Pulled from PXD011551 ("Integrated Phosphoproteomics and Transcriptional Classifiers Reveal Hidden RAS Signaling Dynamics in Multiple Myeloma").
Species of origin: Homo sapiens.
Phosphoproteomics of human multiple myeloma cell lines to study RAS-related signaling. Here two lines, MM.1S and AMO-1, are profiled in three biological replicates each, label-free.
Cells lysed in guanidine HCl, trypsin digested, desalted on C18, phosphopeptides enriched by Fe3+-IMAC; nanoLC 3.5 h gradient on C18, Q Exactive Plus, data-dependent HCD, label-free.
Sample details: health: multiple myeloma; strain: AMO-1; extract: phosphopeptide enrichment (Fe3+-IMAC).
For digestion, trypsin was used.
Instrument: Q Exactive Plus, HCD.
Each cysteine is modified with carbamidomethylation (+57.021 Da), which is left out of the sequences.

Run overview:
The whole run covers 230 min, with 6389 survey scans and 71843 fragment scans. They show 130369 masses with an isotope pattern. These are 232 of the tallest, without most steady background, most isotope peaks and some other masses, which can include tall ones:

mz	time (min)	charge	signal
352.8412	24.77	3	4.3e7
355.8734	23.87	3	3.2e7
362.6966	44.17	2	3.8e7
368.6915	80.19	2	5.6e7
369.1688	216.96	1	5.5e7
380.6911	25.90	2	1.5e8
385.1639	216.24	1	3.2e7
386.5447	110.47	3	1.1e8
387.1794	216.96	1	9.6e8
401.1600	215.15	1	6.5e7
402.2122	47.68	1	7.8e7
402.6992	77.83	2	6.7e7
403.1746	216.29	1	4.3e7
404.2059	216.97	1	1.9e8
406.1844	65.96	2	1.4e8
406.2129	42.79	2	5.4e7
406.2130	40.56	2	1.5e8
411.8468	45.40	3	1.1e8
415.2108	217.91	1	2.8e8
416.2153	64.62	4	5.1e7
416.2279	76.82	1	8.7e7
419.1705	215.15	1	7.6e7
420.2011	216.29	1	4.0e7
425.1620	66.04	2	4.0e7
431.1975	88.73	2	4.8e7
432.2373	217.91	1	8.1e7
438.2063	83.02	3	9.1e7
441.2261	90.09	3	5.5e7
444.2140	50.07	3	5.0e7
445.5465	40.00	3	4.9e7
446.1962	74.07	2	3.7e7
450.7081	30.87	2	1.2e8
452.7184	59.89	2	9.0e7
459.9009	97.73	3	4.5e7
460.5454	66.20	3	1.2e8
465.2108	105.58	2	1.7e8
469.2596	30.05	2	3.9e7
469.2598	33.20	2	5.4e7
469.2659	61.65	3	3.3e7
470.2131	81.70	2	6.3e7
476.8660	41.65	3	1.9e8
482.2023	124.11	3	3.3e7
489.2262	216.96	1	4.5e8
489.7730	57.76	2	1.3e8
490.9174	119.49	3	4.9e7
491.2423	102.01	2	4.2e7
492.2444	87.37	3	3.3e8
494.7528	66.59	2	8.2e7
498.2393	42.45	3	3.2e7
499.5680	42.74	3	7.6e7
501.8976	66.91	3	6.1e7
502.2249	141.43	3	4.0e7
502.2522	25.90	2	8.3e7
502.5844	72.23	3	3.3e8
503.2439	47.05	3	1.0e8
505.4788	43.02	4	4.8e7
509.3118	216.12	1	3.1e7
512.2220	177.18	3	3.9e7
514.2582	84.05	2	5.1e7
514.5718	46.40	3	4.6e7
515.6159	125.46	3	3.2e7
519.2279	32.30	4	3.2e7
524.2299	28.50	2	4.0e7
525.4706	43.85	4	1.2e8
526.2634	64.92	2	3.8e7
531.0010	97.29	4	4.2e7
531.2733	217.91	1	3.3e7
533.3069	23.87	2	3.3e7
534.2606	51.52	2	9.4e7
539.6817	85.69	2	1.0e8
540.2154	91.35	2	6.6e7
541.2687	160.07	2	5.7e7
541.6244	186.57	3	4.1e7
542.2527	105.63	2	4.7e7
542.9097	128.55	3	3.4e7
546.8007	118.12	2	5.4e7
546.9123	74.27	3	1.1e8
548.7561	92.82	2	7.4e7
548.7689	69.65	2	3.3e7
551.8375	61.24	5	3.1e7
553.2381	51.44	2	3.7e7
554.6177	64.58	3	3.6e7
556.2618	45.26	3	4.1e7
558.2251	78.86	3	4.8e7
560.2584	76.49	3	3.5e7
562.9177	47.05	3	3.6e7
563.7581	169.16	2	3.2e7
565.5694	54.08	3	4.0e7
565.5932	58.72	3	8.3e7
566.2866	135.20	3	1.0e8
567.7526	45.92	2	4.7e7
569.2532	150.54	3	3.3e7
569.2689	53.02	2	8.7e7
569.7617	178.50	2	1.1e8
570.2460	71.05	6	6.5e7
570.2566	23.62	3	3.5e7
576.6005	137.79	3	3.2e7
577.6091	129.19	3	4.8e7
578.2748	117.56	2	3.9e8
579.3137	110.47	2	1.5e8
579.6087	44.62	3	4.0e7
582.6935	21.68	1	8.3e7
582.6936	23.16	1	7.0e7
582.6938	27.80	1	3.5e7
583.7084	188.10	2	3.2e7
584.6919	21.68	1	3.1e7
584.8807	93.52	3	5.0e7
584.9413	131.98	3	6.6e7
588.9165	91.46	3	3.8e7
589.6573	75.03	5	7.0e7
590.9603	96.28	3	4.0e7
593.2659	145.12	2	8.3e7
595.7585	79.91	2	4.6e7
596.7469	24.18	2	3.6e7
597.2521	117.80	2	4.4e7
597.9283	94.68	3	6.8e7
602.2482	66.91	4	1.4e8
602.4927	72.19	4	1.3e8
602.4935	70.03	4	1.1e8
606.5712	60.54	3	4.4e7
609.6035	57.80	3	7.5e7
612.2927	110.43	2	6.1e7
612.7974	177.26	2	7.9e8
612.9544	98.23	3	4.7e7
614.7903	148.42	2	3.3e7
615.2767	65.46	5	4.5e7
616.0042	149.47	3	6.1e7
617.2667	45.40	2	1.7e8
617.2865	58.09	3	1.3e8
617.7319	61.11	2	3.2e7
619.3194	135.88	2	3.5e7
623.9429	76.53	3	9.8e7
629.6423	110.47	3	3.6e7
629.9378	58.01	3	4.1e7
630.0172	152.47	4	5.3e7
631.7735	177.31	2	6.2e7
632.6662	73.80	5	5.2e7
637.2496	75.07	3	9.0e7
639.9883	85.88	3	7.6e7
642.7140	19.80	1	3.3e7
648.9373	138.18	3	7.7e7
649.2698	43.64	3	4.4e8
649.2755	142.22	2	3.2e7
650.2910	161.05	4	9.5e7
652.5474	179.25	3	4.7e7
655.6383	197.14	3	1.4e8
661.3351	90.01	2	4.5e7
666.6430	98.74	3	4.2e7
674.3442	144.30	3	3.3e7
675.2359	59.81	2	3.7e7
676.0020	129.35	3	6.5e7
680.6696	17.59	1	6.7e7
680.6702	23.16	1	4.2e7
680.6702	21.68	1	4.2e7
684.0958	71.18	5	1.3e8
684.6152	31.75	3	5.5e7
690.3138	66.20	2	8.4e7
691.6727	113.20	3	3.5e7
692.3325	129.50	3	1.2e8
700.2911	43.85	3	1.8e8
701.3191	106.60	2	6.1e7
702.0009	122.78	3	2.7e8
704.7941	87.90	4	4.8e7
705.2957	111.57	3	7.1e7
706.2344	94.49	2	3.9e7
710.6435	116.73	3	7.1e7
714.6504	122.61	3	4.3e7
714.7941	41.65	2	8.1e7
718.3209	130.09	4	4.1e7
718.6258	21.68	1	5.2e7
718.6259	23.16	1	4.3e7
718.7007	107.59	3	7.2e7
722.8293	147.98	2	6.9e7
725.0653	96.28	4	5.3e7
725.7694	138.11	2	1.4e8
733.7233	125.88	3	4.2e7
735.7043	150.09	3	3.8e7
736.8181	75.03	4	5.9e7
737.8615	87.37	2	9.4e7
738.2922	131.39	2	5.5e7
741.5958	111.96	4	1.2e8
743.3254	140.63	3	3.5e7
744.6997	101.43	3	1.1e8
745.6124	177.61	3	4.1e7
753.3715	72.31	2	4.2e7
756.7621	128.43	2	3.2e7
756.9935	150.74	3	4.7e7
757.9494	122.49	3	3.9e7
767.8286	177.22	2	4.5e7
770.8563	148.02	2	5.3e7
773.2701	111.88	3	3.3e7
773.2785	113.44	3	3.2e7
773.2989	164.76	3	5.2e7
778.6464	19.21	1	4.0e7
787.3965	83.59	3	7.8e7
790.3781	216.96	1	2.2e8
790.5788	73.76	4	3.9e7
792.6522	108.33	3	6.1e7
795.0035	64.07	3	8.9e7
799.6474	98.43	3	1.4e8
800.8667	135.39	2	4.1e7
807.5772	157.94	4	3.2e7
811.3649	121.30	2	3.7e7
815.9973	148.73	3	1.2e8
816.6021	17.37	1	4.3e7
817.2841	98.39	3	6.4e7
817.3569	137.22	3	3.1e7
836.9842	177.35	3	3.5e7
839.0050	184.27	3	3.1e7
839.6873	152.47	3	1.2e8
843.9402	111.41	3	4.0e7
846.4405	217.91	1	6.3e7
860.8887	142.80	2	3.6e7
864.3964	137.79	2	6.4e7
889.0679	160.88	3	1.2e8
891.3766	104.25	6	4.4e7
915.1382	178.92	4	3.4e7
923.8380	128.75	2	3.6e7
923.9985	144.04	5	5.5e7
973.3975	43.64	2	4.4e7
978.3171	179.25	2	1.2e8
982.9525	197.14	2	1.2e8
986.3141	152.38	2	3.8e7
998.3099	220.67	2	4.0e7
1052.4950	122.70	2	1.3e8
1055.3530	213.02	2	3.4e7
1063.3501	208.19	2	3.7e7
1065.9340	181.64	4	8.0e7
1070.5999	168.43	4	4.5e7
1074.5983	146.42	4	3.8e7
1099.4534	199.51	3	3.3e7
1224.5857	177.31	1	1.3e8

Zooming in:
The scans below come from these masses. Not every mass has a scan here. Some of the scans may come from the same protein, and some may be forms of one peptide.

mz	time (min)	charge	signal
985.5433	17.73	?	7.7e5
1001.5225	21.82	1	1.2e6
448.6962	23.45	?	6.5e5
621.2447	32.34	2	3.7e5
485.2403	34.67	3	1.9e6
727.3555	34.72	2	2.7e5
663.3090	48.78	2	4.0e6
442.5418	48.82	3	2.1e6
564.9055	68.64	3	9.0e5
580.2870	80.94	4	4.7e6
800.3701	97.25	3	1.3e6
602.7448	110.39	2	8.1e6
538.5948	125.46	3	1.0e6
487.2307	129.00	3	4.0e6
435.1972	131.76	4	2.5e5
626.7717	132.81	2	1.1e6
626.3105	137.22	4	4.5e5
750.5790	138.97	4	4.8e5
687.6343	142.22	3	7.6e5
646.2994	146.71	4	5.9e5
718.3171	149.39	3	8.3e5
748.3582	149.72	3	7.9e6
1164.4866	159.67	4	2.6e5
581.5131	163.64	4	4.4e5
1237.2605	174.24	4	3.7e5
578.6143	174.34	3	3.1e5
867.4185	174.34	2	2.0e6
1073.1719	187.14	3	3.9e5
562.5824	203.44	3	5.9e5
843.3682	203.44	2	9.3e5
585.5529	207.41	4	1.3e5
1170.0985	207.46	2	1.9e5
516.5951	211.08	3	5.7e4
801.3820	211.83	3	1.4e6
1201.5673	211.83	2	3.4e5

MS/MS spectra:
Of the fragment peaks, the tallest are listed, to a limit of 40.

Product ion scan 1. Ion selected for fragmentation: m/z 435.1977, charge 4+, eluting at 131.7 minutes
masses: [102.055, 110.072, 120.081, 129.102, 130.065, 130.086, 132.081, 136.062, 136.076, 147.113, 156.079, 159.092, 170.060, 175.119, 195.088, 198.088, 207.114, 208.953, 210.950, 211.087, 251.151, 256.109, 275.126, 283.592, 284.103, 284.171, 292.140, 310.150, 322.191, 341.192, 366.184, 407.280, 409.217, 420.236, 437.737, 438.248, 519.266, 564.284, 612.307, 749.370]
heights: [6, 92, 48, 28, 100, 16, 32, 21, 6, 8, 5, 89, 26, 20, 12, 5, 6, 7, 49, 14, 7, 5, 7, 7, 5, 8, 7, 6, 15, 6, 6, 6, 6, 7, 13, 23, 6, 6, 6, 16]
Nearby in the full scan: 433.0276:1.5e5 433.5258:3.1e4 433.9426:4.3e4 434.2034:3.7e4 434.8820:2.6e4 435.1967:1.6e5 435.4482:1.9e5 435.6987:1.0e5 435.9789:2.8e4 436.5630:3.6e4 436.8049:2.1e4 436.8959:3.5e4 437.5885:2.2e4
Assignments:
110.072  imm. H
159.092  imm. W
129.102  y1-H2O
438.248  y4
749.370  y7
130.086  y1-NH3
284.171  y2
147.113  y1
292.140  int(PGH)
420.236  y4-H2O
564.284  y11^2
612.307  y6
366.184  y7-H2O^2
341.192  y3
256.109  b2-H3PO4
Interpretation: WS[Phospho]WAGALHHSSPGHK
Assignment confidence: confident, 99%

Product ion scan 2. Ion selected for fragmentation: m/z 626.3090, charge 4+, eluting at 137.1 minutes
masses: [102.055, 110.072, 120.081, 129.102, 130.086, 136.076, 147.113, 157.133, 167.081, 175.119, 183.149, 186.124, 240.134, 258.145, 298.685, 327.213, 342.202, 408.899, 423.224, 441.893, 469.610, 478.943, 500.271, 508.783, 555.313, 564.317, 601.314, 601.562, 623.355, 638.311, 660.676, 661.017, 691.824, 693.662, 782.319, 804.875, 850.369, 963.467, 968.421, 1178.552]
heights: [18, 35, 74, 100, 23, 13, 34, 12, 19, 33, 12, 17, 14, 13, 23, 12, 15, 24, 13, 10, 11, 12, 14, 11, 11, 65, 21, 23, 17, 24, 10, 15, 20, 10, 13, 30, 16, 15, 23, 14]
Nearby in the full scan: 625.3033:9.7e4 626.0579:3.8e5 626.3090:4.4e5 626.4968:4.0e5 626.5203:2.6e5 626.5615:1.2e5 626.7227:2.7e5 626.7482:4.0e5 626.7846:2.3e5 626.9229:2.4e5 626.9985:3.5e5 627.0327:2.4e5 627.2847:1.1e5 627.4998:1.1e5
Assignments:
129.102  y1-H2O
120.081  imm. F
564.317  b11-H3PO4^2
147.113  y1
638.311  y11^2
601.562  parent-H3PO4^4 M+1
968.421  y8
130.086  y1-NH3
298.685  b5-H3PO4^2
601.314  parent-H3PO4^4
102.055  imm. E
186.124  int(GK)
342.202  b6-H3PO4^2
1178.552  y10
500.271  b10-H3PO4^2
423.224  y3
782.319  y6
258.145  y2-H2O
Interpretation: TRRLS[Phospho]SASTGKPPLSVEDDFEK selected as M+2
Assignment confidence: tentative, 55%
Runners-up: T[Phospho]RRLSSASTGKPPLSVEDDFEK selected as M+2 (doubtful, 15%); TRRLSS[Phospho]ASTGKPPLSVEDDFEK selected as M+2 (doubtful, 10%)
Same sequence; the site is what is uncertain.

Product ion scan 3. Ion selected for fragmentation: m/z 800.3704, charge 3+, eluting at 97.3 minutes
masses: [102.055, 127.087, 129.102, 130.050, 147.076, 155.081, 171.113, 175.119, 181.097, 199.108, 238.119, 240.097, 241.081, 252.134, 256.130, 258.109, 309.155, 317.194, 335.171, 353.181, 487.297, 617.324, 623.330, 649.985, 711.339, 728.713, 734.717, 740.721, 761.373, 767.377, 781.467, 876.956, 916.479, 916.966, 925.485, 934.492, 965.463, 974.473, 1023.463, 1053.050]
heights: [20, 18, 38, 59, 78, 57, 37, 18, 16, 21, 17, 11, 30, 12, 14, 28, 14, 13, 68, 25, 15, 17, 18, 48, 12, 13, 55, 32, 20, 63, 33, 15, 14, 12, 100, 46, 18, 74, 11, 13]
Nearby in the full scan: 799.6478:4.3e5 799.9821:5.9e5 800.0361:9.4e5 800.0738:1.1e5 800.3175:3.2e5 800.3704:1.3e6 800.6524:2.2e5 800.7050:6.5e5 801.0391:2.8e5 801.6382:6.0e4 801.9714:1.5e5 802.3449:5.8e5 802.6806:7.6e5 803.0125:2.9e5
Assignments:
974.473  y20-H3PO4^2
335.171  b4-H2O
767.377  parent-H3PO4^3
155.081  b2
781.467  y8-H3PO4
353.181  b4
175.119  y1
965.463  b11
127.087  a2
238.119  int(GPT-H2O)
487.297  y5
256.130  int(GPT)
317.194  y3
252.134  b3
711.339  b16-H3PO4^2
1023.463  y20^2
Interpretation: PGPTPSGTNVGSSGRS[Phospho]PS[Phospho]KAVAAR selected as M+1
Assignment confidence: tentative, 60%
Runners-up: PGPTPSGTNVGSS[Phospho]GRSPS[Phospho]KAVAAR selected as M+1 (doubtful, 10%); PGPTPSGTNVGS[Phospho]SGRSPS[Phospho]KAVAAR selected as M+1 (doubtful, 5%)
Same sequence; the site is what is uncertain.

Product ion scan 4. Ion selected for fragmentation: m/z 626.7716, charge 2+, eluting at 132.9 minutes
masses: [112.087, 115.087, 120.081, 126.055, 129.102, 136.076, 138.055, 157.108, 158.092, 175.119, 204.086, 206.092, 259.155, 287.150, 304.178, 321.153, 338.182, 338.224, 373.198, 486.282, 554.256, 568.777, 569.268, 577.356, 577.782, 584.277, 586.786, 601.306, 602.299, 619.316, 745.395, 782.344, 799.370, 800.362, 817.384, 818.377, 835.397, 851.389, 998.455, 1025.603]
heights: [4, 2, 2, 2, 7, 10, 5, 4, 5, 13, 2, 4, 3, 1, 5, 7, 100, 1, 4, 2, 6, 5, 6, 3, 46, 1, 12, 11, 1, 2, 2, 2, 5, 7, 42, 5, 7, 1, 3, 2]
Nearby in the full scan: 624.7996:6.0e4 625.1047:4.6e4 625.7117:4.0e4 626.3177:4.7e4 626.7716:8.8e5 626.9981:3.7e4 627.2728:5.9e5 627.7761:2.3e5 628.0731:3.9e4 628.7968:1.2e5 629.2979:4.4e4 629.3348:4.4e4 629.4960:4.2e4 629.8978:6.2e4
Assignments:
338.182  y2
577.782  parent-H3PO4^2
817.384  b7-H3PO4
175.119  y1
601.306  b5-H3PO4
136.076  imm. Y
321.153  y2-NH3
554.256  y4
304.178  b2
158.092  y1-NH3
112.087  imm. R-NH3
373.198  b3-H3PO4
157.108  y1-H2O
998.455  y8-H3PO4
120.081  imm. F
486.282  b4-H3PO4
851.389  y7-H3PO4
287.150  b2-NH3
Interpretation: RFS[Phospho]LDTDYR
Assignment confidence: fairly confident, 95%

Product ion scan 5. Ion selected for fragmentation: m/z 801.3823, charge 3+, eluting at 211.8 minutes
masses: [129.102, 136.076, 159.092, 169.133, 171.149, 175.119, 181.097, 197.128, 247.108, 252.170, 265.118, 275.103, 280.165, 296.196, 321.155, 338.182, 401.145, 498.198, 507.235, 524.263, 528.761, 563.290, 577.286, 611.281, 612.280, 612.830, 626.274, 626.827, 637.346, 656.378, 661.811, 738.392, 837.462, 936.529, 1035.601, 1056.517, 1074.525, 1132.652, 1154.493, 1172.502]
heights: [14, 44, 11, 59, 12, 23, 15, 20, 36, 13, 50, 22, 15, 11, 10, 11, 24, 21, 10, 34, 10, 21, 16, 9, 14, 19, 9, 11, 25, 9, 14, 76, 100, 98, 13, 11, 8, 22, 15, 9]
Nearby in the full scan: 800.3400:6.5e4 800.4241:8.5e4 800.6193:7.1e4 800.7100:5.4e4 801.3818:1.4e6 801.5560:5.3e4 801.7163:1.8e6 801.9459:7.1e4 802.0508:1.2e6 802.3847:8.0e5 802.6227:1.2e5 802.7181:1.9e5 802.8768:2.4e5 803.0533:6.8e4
Assignments:
837.462  y6
936.529  y7
738.392  y5
169.133  int(PV-CO)
265.118  a2
136.076  imm. Y
524.263  y3
637.346  y4
175.119  y1
275.103  b2-H2O
1132.652  y9
197.128  int(PV)
1035.601  y8
296.196  int(PVV)
338.182  y2
159.092  imm. W
321.155  y2-NH3
507.235  y3-NH3
1172.502  b10-H3PO4
Interpretation: EYGS[Phospho]PLKAYT[Phospho]PVVVTLWYR
Assignment confidence: fairly confident, 85%
Runners-up: EYGS[Phospho]PLKAY[Phospho]TPVVVTLWYR (doubtful, 5%)
Same sequence; the site is what is uncertain.

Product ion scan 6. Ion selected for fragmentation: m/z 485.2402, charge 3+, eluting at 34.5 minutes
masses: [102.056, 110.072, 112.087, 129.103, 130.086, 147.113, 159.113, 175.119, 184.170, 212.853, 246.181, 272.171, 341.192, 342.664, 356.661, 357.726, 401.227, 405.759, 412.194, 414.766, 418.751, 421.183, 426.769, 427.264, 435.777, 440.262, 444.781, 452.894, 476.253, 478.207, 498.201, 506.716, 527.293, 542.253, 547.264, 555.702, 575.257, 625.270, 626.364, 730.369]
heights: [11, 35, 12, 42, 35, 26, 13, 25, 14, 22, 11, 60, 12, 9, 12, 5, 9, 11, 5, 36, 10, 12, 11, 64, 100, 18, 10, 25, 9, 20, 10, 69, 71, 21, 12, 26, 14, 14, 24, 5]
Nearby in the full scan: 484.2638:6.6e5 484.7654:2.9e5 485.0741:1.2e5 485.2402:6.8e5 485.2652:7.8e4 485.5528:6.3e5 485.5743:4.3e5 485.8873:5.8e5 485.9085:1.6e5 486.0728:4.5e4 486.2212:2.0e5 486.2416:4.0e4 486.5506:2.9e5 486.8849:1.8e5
Assignments:
527.293  y5-H3PO4
272.171  y2
129.103  b2^2
175.119  y1
626.364  y6-H3PO4
440.262  y4-H3PO4
625.270  y5
341.192  y3-H3PO4
112.087  imm. R-NH3
102.056  imm. E
730.369  b6
Interpretation: KKEQSEVSVS[Phospho]PR
Assignment confidence: confident, 99%

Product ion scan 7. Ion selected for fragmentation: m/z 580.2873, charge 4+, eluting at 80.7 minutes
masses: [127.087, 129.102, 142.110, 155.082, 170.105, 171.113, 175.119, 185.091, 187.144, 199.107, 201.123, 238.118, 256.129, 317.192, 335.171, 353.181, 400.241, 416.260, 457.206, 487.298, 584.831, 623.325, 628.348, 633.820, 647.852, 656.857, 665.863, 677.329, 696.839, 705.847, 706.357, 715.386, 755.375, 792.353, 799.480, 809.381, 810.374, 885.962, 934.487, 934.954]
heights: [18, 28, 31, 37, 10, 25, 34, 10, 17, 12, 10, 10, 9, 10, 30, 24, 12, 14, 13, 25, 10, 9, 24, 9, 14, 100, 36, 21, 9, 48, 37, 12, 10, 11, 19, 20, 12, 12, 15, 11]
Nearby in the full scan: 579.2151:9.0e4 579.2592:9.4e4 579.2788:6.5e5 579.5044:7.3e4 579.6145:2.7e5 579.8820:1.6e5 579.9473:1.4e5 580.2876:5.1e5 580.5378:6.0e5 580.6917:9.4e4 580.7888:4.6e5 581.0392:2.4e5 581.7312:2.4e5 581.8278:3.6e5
Assignments:
656.857  y14-H3PO4^2
705.847  y14^2
155.082  b2
175.119  y1
335.171  b4-H2O
171.113  int(AV)
487.298  y5
353.181  b4
628.348  y13-H3PO4^2
677.329  y13^2
809.381  b9
799.480  y8
127.087  a2
934.487  y20-H3PO4^2
416.260  y4
457.206  int(PSGTN)
400.241  y8^2
885.962  y19-H3PO4^2
199.107  int(PT)
792.353  b9-NH3
934.954  y19^2
317.192  y3
755.375  y15^2
238.118  int(GPT-H2O)
584.831  y12-H3PO4^2
185.091  int(PS)
696.839  y14-H2O^2
633.820  y12^2
256.129  int(GPT)
Interpretation: PGPTPSGTNVGSSGRS[Phospho]PSKAVAAR
Assignment confidence: leaning, 80%
Runners-up: PGPTPSGTNVGSS[Phospho]GRSPSKAVAAR (doubtful, 15%)
Same sequence; the site is what is uncertain.

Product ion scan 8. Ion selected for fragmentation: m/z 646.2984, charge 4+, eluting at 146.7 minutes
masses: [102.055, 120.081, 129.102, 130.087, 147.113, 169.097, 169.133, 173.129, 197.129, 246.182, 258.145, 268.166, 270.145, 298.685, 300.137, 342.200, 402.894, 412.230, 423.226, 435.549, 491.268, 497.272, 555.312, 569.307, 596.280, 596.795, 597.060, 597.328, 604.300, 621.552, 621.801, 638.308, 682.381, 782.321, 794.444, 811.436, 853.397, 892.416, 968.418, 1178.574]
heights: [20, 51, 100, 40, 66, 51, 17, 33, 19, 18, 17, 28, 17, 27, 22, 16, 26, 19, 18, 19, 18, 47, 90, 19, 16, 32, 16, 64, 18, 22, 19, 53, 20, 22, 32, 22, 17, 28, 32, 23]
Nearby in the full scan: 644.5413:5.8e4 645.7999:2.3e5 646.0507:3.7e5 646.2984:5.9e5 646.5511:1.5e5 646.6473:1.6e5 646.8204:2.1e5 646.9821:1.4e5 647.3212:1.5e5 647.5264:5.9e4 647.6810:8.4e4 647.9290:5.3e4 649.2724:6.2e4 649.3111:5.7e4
Assignments:
129.102  y1-H2O
147.113  y1
638.308  y11^2
120.081  imm. F
130.087  y1-NH3
968.418  y8
298.685  b5-H3PO4^2
782.321  y6
102.055  imm. E
604.300  b11-H3PO4^2
423.226  y3
258.145  y2-H2O
342.200  b6-H3PO4^2
Interpretation: TRRLS[Phospho]SAS[Phospho]TGKPPLSVEDDFEK selected as M+2
Assignment confidence: doubtful, 35%
Runners-up: TRRLS[Phospho]SAST[Phospho]GKPPLSVEDDFEK selected as M+2 (doubtful, 20%); T[Phospho]RRLSSAS[Phospho]TGKPPLSVEDDFEK selected as M+2 (doubtful, 10%); T[Phospho]RRLSSAST[Phospho]GKPPLSVEDDFEK selected as M+2 (doubtful, 5%)
Same sequence; the site is what is uncertain.

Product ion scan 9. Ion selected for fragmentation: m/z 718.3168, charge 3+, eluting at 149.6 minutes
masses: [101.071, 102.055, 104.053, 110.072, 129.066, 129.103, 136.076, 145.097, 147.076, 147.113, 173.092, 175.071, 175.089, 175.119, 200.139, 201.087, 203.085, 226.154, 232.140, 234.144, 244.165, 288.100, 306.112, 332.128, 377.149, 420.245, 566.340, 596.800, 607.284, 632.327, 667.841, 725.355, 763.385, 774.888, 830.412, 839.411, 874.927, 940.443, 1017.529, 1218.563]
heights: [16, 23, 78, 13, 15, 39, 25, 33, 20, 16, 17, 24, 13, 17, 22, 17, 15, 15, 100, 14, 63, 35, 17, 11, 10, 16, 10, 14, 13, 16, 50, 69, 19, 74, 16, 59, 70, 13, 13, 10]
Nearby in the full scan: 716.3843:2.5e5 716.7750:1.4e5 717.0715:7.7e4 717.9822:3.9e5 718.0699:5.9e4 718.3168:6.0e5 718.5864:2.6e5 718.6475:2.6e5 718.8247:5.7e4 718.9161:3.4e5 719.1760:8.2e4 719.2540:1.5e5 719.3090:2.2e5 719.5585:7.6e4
Assignments: no assignments
Interpretation: no confident match

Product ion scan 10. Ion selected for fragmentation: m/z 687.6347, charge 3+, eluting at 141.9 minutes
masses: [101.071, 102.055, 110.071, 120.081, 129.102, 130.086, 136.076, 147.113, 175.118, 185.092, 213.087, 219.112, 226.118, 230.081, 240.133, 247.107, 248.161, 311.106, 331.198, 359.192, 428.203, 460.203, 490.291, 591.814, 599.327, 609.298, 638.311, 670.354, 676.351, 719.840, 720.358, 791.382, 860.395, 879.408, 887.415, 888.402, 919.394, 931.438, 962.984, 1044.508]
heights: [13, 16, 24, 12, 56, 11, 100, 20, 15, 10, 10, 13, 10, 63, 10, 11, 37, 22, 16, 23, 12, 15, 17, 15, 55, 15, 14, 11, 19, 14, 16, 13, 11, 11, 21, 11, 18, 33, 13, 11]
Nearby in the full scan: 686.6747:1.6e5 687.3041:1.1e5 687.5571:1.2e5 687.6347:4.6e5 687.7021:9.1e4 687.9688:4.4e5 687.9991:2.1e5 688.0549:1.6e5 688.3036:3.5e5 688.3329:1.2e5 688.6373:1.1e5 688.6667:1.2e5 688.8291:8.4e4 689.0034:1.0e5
Assignments:
136.076  imm. Y
129.102  y1-H2O
248.161  y2
931.438  y9-H3PO4
110.071  imm. H
359.192  y3-H2O
311.106  b2
147.113  y1
676.351  y6
919.394  b7
490.291  y4
102.055  imm. E
460.203  b7^2
719.840  y13-H3PO4^2
791.382  y7
101.071  imm. Q
860.395  y8-H3PO4
130.086  y1-NH3
247.107  b2-CH4SO
Interpretation: YM[Oxidation]LTHQELAS[Phospho]DGEIETK
Assignment confidence: confident, 99%

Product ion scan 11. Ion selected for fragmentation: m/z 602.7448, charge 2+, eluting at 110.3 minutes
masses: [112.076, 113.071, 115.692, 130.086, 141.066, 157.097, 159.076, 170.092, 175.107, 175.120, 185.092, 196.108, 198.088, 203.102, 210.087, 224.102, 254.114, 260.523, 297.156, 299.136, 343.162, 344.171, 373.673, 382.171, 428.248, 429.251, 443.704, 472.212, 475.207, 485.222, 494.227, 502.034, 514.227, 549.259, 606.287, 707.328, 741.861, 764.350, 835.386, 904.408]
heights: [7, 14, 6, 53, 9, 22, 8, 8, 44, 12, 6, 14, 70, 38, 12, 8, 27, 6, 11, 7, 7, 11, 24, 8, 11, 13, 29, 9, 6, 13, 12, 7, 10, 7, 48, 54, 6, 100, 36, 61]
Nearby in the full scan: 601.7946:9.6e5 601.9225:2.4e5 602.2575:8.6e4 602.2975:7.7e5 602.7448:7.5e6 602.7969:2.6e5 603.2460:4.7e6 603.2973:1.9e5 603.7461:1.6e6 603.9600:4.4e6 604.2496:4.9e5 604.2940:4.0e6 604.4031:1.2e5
Assignments:
764.350  y7
904.408  y9-H3PO4
707.328  y6
606.287  y5
175.107  a2
203.102  b2
835.386  y8
373.673  y7-H2O^2
175.120  y1
344.171  y2-NH3
141.066  int(GT-H2O)
159.076  int(GT)
549.259  y4
343.162  b4-H3PO4
475.207  y3-NH3
185.092  b2-H2O
Interpretation: TTS[Phospho]AGTGGMWR
Assignment confidence: confident, 98%

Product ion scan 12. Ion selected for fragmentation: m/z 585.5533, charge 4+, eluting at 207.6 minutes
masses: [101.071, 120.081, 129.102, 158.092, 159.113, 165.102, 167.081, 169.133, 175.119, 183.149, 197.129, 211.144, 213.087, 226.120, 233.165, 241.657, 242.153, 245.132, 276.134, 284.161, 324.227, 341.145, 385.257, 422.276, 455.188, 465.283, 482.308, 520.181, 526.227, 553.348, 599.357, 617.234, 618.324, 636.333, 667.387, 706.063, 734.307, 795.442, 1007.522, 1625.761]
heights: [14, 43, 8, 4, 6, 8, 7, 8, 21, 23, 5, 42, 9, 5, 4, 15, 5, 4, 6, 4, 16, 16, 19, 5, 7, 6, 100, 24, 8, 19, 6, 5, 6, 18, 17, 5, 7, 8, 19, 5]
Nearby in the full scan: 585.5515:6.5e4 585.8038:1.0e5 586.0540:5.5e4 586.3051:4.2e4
Assignments:
482.308  y4
120.081  imm. F
211.144  int(PL)
520.181  b5-H2O
183.149  int(PL-CO)
175.119  y1
1007.522  y9
385.257  y3
553.348  y5
636.333  b7-H3PO4
667.387  y6
341.145  int(QPD)
324.227  int(PLL)
241.657  y4^2
101.071  imm. Q
213.087  int(PD)
169.133  int(PV-CO)
795.442  y7
526.227  int(PDQNA)
455.188  int(PDQN)
734.307  b7
465.283  y4-NH3
159.113  a2
599.357  int(PLLFQ)
276.134  int(FQ)
197.129  int(PV)
617.234  b6-H2O
226.120  int(QP)
284.161  int(SPV)
158.092  y1-NH3
Interpretation: SVS[Phospho]PSPVPLLFQPDQNAPPIR
Assignment confidence: tentative, 45%
Runners-up: SVSPS[Phospho]PVPLLFQPDQNAPPIR (doubtful, 25%); S[Phospho]VSPSPVPLLFQPDQNAPPIR (doubtful, 20%)
Same sequence; the site is what is uncertain.

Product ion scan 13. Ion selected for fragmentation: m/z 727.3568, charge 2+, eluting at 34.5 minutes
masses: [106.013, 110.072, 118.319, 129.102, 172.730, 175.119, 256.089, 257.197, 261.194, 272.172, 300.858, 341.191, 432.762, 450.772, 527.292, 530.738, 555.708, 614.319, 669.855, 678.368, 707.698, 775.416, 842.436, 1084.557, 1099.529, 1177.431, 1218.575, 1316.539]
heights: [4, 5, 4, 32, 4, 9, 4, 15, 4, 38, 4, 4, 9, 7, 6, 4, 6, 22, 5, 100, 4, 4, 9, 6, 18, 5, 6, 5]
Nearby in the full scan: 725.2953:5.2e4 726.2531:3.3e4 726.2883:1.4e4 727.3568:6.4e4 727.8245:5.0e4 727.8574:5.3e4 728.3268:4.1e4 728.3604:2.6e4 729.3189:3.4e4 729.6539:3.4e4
Assignments:
678.368  parent-H3PO4^2
272.172  y2
614.319  y11-H3PO4^2
1099.529  y10-H3PO4
257.197  b2
175.119  y1
842.436  y8-H3PO4
1084.557  b10-H3PO4
527.292  y5-H3PO4
341.191  y3-H3PO4
Interpretation: KKEQSEVSVS[Phospho]PR
Assignment confidence: confident, 98%

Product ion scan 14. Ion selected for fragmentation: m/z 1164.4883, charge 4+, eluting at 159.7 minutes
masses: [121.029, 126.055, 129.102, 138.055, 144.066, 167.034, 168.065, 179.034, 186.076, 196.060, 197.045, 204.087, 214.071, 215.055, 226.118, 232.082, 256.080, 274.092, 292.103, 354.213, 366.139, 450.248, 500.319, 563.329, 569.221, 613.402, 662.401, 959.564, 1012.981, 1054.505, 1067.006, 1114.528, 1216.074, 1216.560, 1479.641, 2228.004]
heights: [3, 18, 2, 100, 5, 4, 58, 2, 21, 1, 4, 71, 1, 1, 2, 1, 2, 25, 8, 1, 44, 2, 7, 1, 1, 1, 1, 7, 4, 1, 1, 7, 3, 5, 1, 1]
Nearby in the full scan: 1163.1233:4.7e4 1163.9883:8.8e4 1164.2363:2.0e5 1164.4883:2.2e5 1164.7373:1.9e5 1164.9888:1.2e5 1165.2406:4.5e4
Assignments:
138.055  ox HexNAc fragment
204.087  ox HexNAc
168.065  ox HexNAc-2H2O
366.139  ox HexHexNAc
186.076  ox HexNAc-H2O
1114.528  Y1^2
959.564  y9
144.066  ox HexNAc fragment
1012.981  Y0^2
1216.074  Y2^2
450.248  y4
563.329  y5
662.401  y6
Interpretation: SSCGKENTSDPSLVIAFGR plus an N-glycan near 2629 Da; its composition is open, taking the precursor as the M+1 isotope peak
Assignment confidence: fairly confident, 90%

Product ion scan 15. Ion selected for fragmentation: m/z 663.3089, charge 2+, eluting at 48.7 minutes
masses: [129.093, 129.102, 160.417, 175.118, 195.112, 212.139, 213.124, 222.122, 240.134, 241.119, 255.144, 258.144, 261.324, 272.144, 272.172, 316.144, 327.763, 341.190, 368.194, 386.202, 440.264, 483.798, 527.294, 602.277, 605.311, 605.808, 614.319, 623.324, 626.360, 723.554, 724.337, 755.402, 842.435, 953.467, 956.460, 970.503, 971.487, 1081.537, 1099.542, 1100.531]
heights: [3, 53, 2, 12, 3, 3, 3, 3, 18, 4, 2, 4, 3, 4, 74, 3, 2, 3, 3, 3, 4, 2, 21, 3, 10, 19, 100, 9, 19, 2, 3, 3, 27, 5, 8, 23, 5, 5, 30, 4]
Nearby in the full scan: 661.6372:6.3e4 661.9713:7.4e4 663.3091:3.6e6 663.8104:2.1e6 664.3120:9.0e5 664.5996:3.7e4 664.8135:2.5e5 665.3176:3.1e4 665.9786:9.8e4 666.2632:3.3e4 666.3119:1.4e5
Against scan 6, this peptide measures about 128.10 Da lighter. The peaks in common include scan 6's y1 and y2. Shifted by that mass: that scan's b6 to 602.277 (b5 here).
Assignments:
614.319  parent-H3PO4^2
272.172  y2
1099.542  y10-H3PO4
842.435  y8-H3PO4
527.294  y5-H3PO4
626.360  y6-H3PO4
240.134  b2-H2O
175.118  y1
956.460  b9-H3PO4
258.144  b2
440.264  y4-H3PO4
241.119  b2-NH3
755.402  y7-H3PO4
386.202  b3
368.194  b3-H2O
724.337  y6
602.277  b5
341.190  y3-H3PO4
255.144  y2-NH3
Interpretation: KEQSEVSVS[Phospho]PR
Assignment confidence: confident, 99%

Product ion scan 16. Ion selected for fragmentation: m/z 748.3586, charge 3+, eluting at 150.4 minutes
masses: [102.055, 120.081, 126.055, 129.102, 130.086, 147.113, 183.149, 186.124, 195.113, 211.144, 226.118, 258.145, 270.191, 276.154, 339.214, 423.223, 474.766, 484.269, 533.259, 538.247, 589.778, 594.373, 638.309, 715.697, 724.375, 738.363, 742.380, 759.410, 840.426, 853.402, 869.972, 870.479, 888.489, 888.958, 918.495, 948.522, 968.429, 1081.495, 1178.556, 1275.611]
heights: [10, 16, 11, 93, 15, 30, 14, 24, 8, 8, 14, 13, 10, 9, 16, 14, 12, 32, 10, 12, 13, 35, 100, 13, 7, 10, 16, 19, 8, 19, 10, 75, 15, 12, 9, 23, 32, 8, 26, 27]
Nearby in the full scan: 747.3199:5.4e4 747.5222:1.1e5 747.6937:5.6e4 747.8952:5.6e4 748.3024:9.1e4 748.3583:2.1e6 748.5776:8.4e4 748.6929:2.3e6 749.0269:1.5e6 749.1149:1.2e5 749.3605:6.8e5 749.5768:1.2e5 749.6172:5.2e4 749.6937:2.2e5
Assignments:
638.309  y11^2
129.102  y1-H2O
870.479  b9-H3PO4
484.269  b10-H3PO4^2
968.429  y8
147.113  y1
1275.611  y11
1178.556  y10
186.124  int(GK)
853.402  b16^2
120.081  imm. F
742.380  b8-H3PO4
339.214  b3-H3PO4
130.086  y1-NH3
423.223  y3
183.149  int(PL-CO)
589.778  y10^2
258.145  y2-H2O
715.697  parent-H3PO4^3
538.247  y4
102.055  imm. E
533.259  b10^2
270.191  b2
276.154  y2
211.144  int(PL)
1081.495  y9
195.113  int(PP)
Interpretation: RLS[Phospho]SASTGKPPLSVEDDFEK
Assignment confidence: leaning, 70%
Runners-up: RLSS[Phospho]ASTGKPPLSVEDDFEK (doubtful, 25%)
Same sequence; the site is what is uncertain.

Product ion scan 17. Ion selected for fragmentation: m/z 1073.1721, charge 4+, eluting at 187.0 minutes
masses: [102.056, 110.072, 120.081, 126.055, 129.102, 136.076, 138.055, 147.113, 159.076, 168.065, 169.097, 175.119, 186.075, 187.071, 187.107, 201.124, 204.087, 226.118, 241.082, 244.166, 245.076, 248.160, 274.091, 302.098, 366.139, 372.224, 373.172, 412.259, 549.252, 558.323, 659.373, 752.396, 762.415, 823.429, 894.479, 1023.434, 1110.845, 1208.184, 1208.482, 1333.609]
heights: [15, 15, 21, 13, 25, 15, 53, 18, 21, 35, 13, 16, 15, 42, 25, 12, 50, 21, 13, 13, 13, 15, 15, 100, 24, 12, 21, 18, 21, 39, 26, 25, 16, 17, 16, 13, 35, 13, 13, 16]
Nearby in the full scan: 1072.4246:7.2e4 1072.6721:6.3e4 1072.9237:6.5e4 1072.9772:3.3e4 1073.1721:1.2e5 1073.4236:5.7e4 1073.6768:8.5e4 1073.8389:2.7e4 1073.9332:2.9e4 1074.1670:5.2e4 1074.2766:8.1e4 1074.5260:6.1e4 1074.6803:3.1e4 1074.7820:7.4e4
Assignments:
129.102  y1-H2O
120.081  imm. F
549.252  y5
147.113  y1
102.056  imm. E
110.072  imm. H
248.160  y2
1023.434  y9-H3PO4
201.124  a2
Interpretation: VESSENVPS[Phospho]PTHPPVVIN[Deamidated]AADDDEDDDDQFS[Phospho]EEGDETK
Assignment confidence: doubtful, 25%
Runners-up: VESSENVPS[Phospho]PTHPPVVINAADDDEDDDDQFS[Phospho]EEGDETK selected as M+1 (doubtful, 15%); VESSEN[Deamidated]VPS[Phospho]PTHPPVVINAADDDEDDDDQFS[Phospho]EEGDETK (doubtful, 10%); VESSENVPS[Phospho]PTHPPVVINAADDDEDDDDQ[Deamidated]FS[Phospho]EEGDETK (doubtful, 5%)
A deamidated peptide is hard to tell from a heavier isotope of the unmodified one.

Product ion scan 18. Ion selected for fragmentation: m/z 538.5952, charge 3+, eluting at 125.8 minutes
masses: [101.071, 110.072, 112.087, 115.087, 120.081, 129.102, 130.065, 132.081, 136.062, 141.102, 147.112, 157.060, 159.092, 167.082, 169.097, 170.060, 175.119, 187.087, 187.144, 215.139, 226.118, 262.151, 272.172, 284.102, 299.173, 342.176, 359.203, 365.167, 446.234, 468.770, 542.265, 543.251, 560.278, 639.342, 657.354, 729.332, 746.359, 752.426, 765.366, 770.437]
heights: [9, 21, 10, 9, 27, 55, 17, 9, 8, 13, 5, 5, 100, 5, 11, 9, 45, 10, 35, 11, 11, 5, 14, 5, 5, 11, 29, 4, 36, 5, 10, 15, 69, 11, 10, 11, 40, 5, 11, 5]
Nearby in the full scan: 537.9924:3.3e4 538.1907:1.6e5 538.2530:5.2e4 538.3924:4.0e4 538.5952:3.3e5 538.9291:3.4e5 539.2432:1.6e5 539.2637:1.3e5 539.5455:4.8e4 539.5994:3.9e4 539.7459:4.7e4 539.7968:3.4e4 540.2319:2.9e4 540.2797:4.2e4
Assignments:
159.092  imm. W
560.278  y5
175.119  y1
746.359  y6
446.234  y4
187.144  int(TL-CO)
359.203  y3
543.251  y5-NH3
215.139  int(TL)
729.332  y6-NH3
342.176  y3-NH3
657.354  b7-H3PO4
542.265  y5-H2O
112.087  imm. R-NH3
770.437  b8-H3PO4
262.151  y2
365.167  y6-NH3^2
Interpretation: LSKS[Phospho]SATLWNSPSR
Assignment confidence: doubtful, 25%
Runners-up: LSKSS[Phospho]ATLWNSPSR (doubtful, 25%); LS[Phospho]KSSATLWNSPSR (doubtful, 25%); LSKSSAT[Phospho]LWNSPSR (doubtful, 20%)
Same sequence; the site is what is uncertain.

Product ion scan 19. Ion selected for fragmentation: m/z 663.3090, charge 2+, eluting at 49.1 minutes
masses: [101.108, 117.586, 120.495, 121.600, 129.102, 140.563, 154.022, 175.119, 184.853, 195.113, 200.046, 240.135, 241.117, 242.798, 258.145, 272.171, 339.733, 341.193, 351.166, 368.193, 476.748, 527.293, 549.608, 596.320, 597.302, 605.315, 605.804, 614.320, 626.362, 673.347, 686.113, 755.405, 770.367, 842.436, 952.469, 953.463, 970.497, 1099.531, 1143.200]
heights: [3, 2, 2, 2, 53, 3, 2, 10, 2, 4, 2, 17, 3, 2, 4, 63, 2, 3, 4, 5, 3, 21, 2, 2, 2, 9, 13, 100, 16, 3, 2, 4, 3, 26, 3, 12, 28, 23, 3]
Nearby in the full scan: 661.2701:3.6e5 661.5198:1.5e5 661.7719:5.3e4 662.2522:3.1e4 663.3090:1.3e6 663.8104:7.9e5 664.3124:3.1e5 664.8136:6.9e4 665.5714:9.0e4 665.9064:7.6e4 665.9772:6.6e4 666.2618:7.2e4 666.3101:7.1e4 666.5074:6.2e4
Same precursor as scan 15 and at about the same time. The peaks in common include scan 15's b2, y1 and y2.
Assignments:
614.320  parent-H3PO4^2
272.171  y2
970.497  y9-H3PO4
842.436  y8-H3PO4
1099.531  y10-H3PO4
527.293  y5-H3PO4
240.135  b2-H2O
626.362  y6-H3PO4
175.119  y1
368.193  b3-H2O
755.405  y7-H3PO4
258.145  b2
341.193  y3-H3PO4
101.108  a1
770.367  b7-H2O
241.117  b2-NH3
Interpretation: KEQSEVSVS[Phospho]PR
Assignment confidence: fairly confident, 95%

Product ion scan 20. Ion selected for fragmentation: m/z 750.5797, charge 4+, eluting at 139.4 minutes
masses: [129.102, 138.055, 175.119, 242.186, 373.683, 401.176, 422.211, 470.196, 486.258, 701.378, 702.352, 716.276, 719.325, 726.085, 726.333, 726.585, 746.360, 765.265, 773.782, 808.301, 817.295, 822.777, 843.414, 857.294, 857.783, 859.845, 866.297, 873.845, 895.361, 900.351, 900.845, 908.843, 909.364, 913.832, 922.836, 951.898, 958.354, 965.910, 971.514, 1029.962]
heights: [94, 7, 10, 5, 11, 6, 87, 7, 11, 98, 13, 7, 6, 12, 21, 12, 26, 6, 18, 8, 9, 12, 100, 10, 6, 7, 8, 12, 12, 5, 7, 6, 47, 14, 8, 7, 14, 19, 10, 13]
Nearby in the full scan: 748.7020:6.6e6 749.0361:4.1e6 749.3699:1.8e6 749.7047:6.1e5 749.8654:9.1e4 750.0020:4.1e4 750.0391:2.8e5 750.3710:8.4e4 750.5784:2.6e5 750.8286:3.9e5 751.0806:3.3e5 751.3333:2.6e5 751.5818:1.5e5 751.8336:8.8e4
Assignments:
843.414  y7
422.211  y7^2
909.364  b16-H3PO4^2
746.360  y6
726.333  parent-H3PO4^4 M+1
965.910  b17-H3PO4^2
773.782  b13-H3PO4^2
913.832  b15-H2O^2
958.354  b16^2
1029.962  b18-H3PO4^2
726.585  parent-H3PO4^4 M+2
822.777  b13^2
873.845  b15-H3PO4^2
726.085  parent-H3PO4^4
486.258  y8^2
373.683  y6^2
971.514  y8
857.294  b14-H2O^2
175.119  y1
922.836  b15^2
866.297  b14^2
716.276  b12-H3PO4^2
470.196  b4-H3PO4
857.783  b14-NH3^2
401.176  b3
765.265  b12^2
242.186  int(IK)
Interpretation: REDS[Phospho]MEDRGEEDDSLAIKPPQQMSR
Assignment confidence: fairly confident, 90%

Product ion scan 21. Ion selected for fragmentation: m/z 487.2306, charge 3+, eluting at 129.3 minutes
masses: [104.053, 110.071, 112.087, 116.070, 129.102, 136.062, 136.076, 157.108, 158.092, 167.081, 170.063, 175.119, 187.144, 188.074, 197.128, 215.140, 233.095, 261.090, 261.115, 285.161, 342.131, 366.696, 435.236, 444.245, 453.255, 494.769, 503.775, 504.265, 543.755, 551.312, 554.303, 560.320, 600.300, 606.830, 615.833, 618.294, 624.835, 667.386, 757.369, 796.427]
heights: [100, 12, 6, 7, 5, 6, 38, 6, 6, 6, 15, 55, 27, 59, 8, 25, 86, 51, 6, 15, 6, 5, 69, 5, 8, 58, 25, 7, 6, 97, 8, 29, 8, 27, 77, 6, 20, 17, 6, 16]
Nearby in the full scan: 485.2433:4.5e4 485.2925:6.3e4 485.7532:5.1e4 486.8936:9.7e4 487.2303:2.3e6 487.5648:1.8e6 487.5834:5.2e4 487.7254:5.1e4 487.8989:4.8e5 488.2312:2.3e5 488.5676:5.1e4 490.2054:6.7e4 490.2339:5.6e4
Assignments:
104.053  imm. M
551.312  y9-H3PO4^2
233.095  a2
615.833  y10-H3PO4^2
435.236  y3
494.769  y8-H3PO4^2
175.119  y1
261.090  b2
136.076  imm. Y
187.144  int(IT-CO)
215.140  int(IT)
600.300  y9^2
197.128  int(IT-H2O)
112.087  imm. R-NH3
618.294  y5-H3PO4
158.092  y1-NH3
543.755  y8^2
157.108  y1-H2O
444.245  y7-H3PO4^2
Interpretation: MEITIRNS[Phospho]PYR
Assignment confidence: confident, 98%

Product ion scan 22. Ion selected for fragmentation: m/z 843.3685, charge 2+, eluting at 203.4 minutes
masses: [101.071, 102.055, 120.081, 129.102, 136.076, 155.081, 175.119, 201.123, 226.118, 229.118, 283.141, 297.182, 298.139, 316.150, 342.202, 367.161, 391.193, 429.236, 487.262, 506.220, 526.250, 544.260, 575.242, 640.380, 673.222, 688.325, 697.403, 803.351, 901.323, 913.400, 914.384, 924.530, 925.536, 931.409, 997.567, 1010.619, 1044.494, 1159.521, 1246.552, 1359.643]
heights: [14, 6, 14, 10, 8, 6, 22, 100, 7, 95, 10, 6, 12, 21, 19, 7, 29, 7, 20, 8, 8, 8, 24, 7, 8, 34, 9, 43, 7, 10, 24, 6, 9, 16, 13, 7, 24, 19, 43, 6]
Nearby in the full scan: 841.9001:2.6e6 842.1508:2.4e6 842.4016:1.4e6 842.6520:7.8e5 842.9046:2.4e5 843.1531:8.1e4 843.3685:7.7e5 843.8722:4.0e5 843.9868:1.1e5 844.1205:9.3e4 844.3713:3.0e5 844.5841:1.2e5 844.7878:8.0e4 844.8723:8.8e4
Assignments:
201.123  a2
229.118  b2
803.351  y7-H3PO4
1246.552  y11-H3PO4
688.325  y6-H3PO4
391.193  y3
1044.494  y9-H3PO4
575.242  y5-H3PO4
175.119  y1
316.150  int(LSD)
342.202  b3
1159.521  y10-H3PO4
931.409  y8-H3PO4
101.071  imm. Q
298.139  int(LSD-H2O)
526.250  b5-H2O
673.222  y5
506.220  y4
544.260  b5
429.236  b4
901.323  y7
102.055  imm. E
1359.643  y12-H3PO4
Interpretation: DLLSDLQDIS[Phospho]DSER
Assignment confidence: confident, 99%

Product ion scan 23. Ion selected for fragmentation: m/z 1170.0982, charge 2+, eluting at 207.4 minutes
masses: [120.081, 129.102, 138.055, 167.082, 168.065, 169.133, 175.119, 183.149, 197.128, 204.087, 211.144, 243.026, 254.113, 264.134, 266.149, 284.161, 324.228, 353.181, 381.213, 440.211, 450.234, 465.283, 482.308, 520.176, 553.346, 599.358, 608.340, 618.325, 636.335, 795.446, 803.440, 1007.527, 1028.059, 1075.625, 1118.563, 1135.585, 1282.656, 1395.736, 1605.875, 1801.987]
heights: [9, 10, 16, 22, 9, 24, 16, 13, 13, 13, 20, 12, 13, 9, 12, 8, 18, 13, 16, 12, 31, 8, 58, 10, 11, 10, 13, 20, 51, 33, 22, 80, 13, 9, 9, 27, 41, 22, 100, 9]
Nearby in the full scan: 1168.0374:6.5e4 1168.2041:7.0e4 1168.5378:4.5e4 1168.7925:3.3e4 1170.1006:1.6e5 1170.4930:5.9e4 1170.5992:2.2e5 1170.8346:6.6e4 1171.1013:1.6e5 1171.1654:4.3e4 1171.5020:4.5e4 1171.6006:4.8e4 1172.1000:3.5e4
Assignments:
1605.875  y14
1007.527  y9
482.308  y4
636.335  b7-H3PO4
1282.656  y11
795.446  y7
1135.585  y10
169.133  int(PV-CO)
1395.736  y12
803.440  y14^2
211.144  int(PL)
324.228  int(PLL)
175.119  y1
381.213  int(PSPV)
183.149  int(PL-CO)
1028.059  y19-H3PO4^2
197.128  int(PV)
353.181  b4-H3PO4
440.211  b5-H3PO4
266.149  int(APP)
553.346  y5
520.176  b5-H2O
599.358  int(PLLFQ)
1801.987  y16
120.081  imm. F
1118.563  y10-NH3
284.161  int(SPV)
465.283  y4-NH3
Interpretation: SVS[Phospho]PSPVPLLFQPDQNAPPIR
Assignment confidence: tentative, 55%
Runners-up: SVSPS[Phospho]PVPLLFQPDQNAPPIR (doubtful, 35%)
Same sequence; the site is what is uncertain.

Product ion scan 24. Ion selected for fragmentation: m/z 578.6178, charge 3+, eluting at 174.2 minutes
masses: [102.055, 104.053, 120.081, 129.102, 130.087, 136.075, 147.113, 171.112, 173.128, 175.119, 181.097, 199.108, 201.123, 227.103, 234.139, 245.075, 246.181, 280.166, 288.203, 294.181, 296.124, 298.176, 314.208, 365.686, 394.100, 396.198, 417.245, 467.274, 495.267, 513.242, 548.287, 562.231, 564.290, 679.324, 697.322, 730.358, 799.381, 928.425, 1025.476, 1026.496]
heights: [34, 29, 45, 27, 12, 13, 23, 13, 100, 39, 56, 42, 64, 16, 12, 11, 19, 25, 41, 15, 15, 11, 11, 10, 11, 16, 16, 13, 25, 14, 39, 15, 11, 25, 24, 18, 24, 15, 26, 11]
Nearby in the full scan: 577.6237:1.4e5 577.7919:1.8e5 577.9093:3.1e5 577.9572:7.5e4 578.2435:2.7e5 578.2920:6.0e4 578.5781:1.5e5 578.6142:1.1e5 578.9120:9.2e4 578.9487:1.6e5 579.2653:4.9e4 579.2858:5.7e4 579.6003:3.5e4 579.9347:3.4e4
Assignments:
173.128  a2
201.123  b2
102.055  imm. E
129.102  y1-H2O
1025.476  y9-H3PO4
280.166  int(PTV-H2O)
799.381  y7-H3PO4
147.113  y1
246.181  y2
730.358  y6
562.231  y9^2
928.425  y8-H3PO4
513.242  y9-H3PO4^2
130.087  y1-NH3
298.176  int(PTV)
394.100  int(PES[Phospho])
314.208  b3
365.686  y6^2
Interpretation: TVLPTVPES[Phospho]PEEEVK
Assignment confidence: fairly confident, 90%

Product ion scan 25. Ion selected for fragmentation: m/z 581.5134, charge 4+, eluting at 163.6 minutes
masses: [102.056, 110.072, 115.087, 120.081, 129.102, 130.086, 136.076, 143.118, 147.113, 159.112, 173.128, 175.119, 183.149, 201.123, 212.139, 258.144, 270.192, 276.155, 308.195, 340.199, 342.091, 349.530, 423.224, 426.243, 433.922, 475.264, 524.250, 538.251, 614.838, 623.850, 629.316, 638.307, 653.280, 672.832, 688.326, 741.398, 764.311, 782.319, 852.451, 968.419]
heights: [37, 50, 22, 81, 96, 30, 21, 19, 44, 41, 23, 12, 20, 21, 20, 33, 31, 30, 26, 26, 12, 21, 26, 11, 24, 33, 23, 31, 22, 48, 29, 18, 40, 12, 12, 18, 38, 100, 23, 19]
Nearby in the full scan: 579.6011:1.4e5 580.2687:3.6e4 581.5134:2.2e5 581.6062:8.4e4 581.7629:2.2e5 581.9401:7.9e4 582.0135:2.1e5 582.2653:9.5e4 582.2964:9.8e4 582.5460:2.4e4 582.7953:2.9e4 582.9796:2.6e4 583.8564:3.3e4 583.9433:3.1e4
Assignments:
782.319  y6
129.102  y1-H2O
120.081  imm. F
147.113  y1
653.280  y5
764.311  y6-H2O
102.056  imm. E
258.144  y2-H2O
538.251  y4
270.192  b2
276.155  y2
130.086  y1-NH3
629.316  b12-H3PO4^2
340.199  b3-NH3
308.195  int(PPL)
423.224  y3
524.250  b10-H3PO4^2
173.128  int(LS-CO)
201.123  int(LS)
968.419  y8
638.307  y11^2
672.832  b13-H3PO4^2
426.243  b4-H3PO4
Interpretation: RLSS[Phospho]AS[Phospho]TGKPPLSVEDDFEK
Assignment confidence: doubtful, 35%
Runners-up: RLS[Phospho]SAS[Phospho]TGKPPLSVEDDFEK (doubtful, 30%); RLSS[Phospho]AST[Phospho]GKPPLSVEDDFEK (doubtful, 15%); RLS[Phospho]SAST[Phospho]GKPPLSVEDDFEK (doubtful, 10%)
Same sequence; the site is what is uncertain.

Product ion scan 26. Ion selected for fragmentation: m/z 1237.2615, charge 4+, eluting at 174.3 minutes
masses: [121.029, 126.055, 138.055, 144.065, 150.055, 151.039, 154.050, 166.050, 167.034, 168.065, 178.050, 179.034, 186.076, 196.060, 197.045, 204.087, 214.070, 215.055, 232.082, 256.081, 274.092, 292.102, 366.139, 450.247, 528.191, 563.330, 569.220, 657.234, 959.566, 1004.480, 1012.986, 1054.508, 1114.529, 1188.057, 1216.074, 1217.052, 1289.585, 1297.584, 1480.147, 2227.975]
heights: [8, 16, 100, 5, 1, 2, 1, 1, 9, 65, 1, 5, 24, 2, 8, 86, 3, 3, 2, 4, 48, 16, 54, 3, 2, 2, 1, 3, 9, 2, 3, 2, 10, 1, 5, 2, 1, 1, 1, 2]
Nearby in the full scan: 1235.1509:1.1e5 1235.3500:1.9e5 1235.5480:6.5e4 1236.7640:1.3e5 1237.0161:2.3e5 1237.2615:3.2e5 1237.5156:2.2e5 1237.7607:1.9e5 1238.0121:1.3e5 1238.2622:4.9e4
Assignments: no assignments
Interpretation: unidentified

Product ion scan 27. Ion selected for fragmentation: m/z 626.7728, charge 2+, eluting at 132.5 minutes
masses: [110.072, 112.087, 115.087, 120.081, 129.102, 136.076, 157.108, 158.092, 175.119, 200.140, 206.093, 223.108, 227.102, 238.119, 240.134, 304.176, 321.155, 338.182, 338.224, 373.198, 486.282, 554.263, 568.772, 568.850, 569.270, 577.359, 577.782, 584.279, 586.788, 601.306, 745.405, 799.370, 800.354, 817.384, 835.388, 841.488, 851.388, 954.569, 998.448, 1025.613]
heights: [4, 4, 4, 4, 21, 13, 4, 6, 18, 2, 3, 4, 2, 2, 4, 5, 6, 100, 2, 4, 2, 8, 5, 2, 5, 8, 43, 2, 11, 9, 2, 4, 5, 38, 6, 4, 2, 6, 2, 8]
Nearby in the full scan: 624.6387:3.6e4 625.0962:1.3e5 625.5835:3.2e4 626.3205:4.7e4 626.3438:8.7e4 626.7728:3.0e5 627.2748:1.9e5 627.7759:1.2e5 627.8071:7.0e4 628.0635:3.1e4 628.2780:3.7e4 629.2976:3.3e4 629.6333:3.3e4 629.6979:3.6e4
The same precursor as scan 4 and at about the same time. The peaks in common include that scan's b2, y1, y2 and y4.
Assignments:
338.182  y2
577.782  parent-H3PO4^2
817.384  b7-H3PO4
175.119  y1
136.076  imm. Y
601.306  b5-H3PO4
554.263  y4
321.155  y2-NH3
158.092  y1-NH3
304.176  b2
373.198  b3-H3PO4
120.081  imm. F
112.087  imm. R-NH3
157.108  y1-H2O
851.388  y7-H3PO4
486.282  b4-H3PO4
998.448  y8-H3PO4
Interpretation: RFS[Phospho]LDTDYR
Assignment confidence: confident, 99%

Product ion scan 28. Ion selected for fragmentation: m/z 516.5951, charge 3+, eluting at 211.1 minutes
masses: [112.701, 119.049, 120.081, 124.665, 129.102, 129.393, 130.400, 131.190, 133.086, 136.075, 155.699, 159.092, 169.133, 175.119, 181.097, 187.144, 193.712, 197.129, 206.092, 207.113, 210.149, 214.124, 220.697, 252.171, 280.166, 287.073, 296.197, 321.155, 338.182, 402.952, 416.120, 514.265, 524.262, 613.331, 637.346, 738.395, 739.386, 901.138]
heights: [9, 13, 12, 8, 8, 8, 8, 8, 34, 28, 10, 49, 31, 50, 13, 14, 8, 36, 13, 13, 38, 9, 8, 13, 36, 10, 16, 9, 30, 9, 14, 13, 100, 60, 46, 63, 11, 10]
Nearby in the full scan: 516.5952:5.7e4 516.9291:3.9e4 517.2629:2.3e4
Compared with scan 5, the neutral mass is about 854.36 Da lighter. The peaks in common include that scan's y1, y2, y3, y4 and y5.
Assignments:
524.262  y3
738.395  y5
613.331  b6-H3PO4
175.119  y1
159.092  imm. W
637.346  y4
197.129  int(PV)
169.133  int(PV-CO)
338.182  y2
136.075  imm. Y
296.197  int(PVV)
416.120  b3
514.265  b5-H3PO4
207.113  a2
321.155  y2-NH3
Interpretation: AYT[Phospho]PVVVTLWYR
Assignment confidence: confident, 98%

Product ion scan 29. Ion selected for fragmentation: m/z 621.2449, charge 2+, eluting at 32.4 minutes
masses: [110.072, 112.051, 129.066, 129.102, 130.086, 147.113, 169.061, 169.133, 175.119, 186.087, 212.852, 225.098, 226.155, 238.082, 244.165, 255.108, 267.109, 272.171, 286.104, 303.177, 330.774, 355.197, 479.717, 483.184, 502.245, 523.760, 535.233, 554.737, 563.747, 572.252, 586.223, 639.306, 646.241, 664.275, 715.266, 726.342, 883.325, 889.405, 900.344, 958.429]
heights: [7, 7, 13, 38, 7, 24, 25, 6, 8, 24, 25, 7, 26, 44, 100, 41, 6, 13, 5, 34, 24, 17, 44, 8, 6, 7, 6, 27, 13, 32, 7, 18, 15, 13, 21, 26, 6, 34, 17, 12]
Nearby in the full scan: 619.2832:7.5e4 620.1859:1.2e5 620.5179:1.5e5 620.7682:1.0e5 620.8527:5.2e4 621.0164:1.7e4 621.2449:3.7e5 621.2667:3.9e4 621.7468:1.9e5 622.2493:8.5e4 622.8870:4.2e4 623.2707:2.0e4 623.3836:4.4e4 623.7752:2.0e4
Assignments:
244.165  y2
479.717  y8-H3PO4^2
255.108  b3-H3PO4
129.102  y1-H2O
889.405  y7
572.252  parent-H3PO4^2
226.155  y2-H2O
726.342  y6
169.061  b2-NH3
186.087  b2
147.113  y1
639.306  y5
900.344  b8-H3PO4
355.197  y3-H2O
958.429  y8-H3PO4
483.184  int(SHEE)
225.098  int(SH)
110.072  imm. H
130.086  y1-NH3
267.109  int(HE)
502.245  y4
Interpretation: GQS[Phospho]YSHEEPK
Assignment confidence: confident, 99%

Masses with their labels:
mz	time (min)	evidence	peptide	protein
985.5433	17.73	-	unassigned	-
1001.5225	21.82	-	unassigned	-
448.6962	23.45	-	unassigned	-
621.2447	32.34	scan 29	GQS[Phospho]YSHEEPK	ZC3H12C
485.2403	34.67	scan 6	KKEQSEVSVS[Phospho]PR	RSRC2
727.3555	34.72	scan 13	KKEQSEVSVS[Phospho]PR	RSRC2
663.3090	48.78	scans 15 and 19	KEQSEVSVS[Phospho]PR	RSRC2
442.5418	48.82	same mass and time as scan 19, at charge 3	KEQSEVSVS[Phospho]PR	RSRC2
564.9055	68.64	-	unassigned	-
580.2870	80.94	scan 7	PGPTPSGTNVGSSGRS[Phospho]PSKAVAAR (site uncertain)	SEC61B
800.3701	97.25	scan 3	PGPTPSGTNVGSSGRS[Phospho]PS[Phospho]KAVAAR selected as M+1 (uncertain)	SEC61B, if the peptide is right
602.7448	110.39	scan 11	TTS[Phospho]AGTGGMWR	SEC61B
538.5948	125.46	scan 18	LSKS[Phospho]SATLWNSPSR (site uncertain)	MAP7D1
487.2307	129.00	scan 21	MEITIRNS[Phospho]PYR	CDK11B (or a close relative)
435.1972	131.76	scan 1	WS[Phospho]WAGALHHSSPGHK	MAP7D1
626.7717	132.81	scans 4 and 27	RFS[Phospho]LDTDYR	ZC3H12C
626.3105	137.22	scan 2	TRRLS[Phospho]SASTGKPPLSVEDDFEK selected as M+2 (site uncertain)	ZC3H11A (or a close relative)
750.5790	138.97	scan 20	REDS[Phospho]MEDRGEEDDSLAIKPPQQMSR	CDK11B (or a close relative)
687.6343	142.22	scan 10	YM[Oxidation]LTHQELAS[Phospho]DGEIETK	KIF23
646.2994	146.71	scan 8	TRRLS[Phospho]SAS[Phospho]TGKPPLSVEDDFEK selected as M+2 (only a guess)	ZC3H11A (or a close relative), if the peptide is right
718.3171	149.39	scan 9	unassigned	-
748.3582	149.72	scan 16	RLS[Phospho]SASTGKPPLSVEDDFEK (site uncertain)	ZC3H11A (or a close relative)
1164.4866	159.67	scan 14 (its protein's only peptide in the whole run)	SSCGKENTSDPSLVIAFGR with an N-glycan of about 2629 Da, composition not settled, taking the precursor as the M+1 isotope peak	LAMP1 (rests on one peptide)
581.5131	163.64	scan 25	RLSS[Phospho]AS[Phospho]TGKPPLSVEDDFEK (site uncertain)	ZC3H11A (or a close relative)
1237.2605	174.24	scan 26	unassigned	-
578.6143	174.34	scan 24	TVLPTVPES[Phospho]PEEEVK	ZC3H11A
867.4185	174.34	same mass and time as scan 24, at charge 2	TVLPTVPES[Phospho]PEEEVK	ZC3H11A
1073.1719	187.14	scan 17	VESSENVPS[Phospho]PTHPPVVIN[Deamidated]AADDDEDDDDQFS[Phospho]EEGDETK (only a guess)	ZC3H11A, if the peptide is right
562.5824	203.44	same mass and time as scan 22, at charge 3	DLLSDLQDIS[Phospho]DSER	CDK11B (or a close relative)
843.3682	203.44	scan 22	DLLSDLQDIS[Phospho]DSER	CDK11B (or a close relative)
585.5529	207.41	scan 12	SVS[Phospho]PSPVPLLFQPDQNAPPIR (site uncertain)	a variant or close relative of KIF23
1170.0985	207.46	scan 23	SVS[Phospho]PSPVPLLFQPDQNAPPIR (site uncertain)	a variant or close relative of KIF23
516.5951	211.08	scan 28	AYT[Phospho]PVVVTLWYR	CDK11B
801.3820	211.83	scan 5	EYGS[Phospho]PLKAYT[Phospho]PVVVTLWYR (site uncertain)	CDK11B
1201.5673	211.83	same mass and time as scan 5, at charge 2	EYGS[Phospho]PLKAYT[Phospho]PVVVTLWYR (site uncertain)	CDK11B

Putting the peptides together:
- Scans 1 and 18: 2 peptides of MAP7 domain-containing protein 1 (MAP7D1, Q3KQU3). These scans cover residues 231-245 and 270-283 of its 841 residues.
- Scans 2, 16, 24 and 25: 3 peptides of Zinc finger CCCH domain-containing protein 11A (ZC3H11A, O75152). These scans cover residues 100-114 and 754-775 of its 810 residues. 2 of the peptides could also come from a close relative. Scans 8 and 17 may belong here too.
- Scans 4, 27 and 29: 2 peptides of Probable ribonuclease ZC3H12C (ZC3H12C, Q9C0D7). These scans cover residues 610-618 and 687-696 of its 883 residues.
- Scans 5, 20, 21, 22 and 28: 5 peptides of Cyclin-dependent kinase 11B (CDK11B, P21127). These scans cover residues 58-93, 274-287 and 586-604 of its 795 residues. 3 of the peptides could also come from a close relative.
- Scans 6, 13, 15 and 19: 2 peptides of Arginine/serine-rich coiled-coil protein 2 (RSRC2, Q7L4I2). These scans cover residues 23-34 of its 434 residues.
- Scans 7 and 11: 2 peptides of Protein transport protein Sec61 subunit beta (SEC61B, P60468). These scans cover residues 2-25 and 47-57 of its 96 residues. Scan 3 may belong here too.
- Scans 10, 12 and 23: 2 peptides of Kinesin-like protein KIF23 (KIF23, Q02241) or of its close relatives.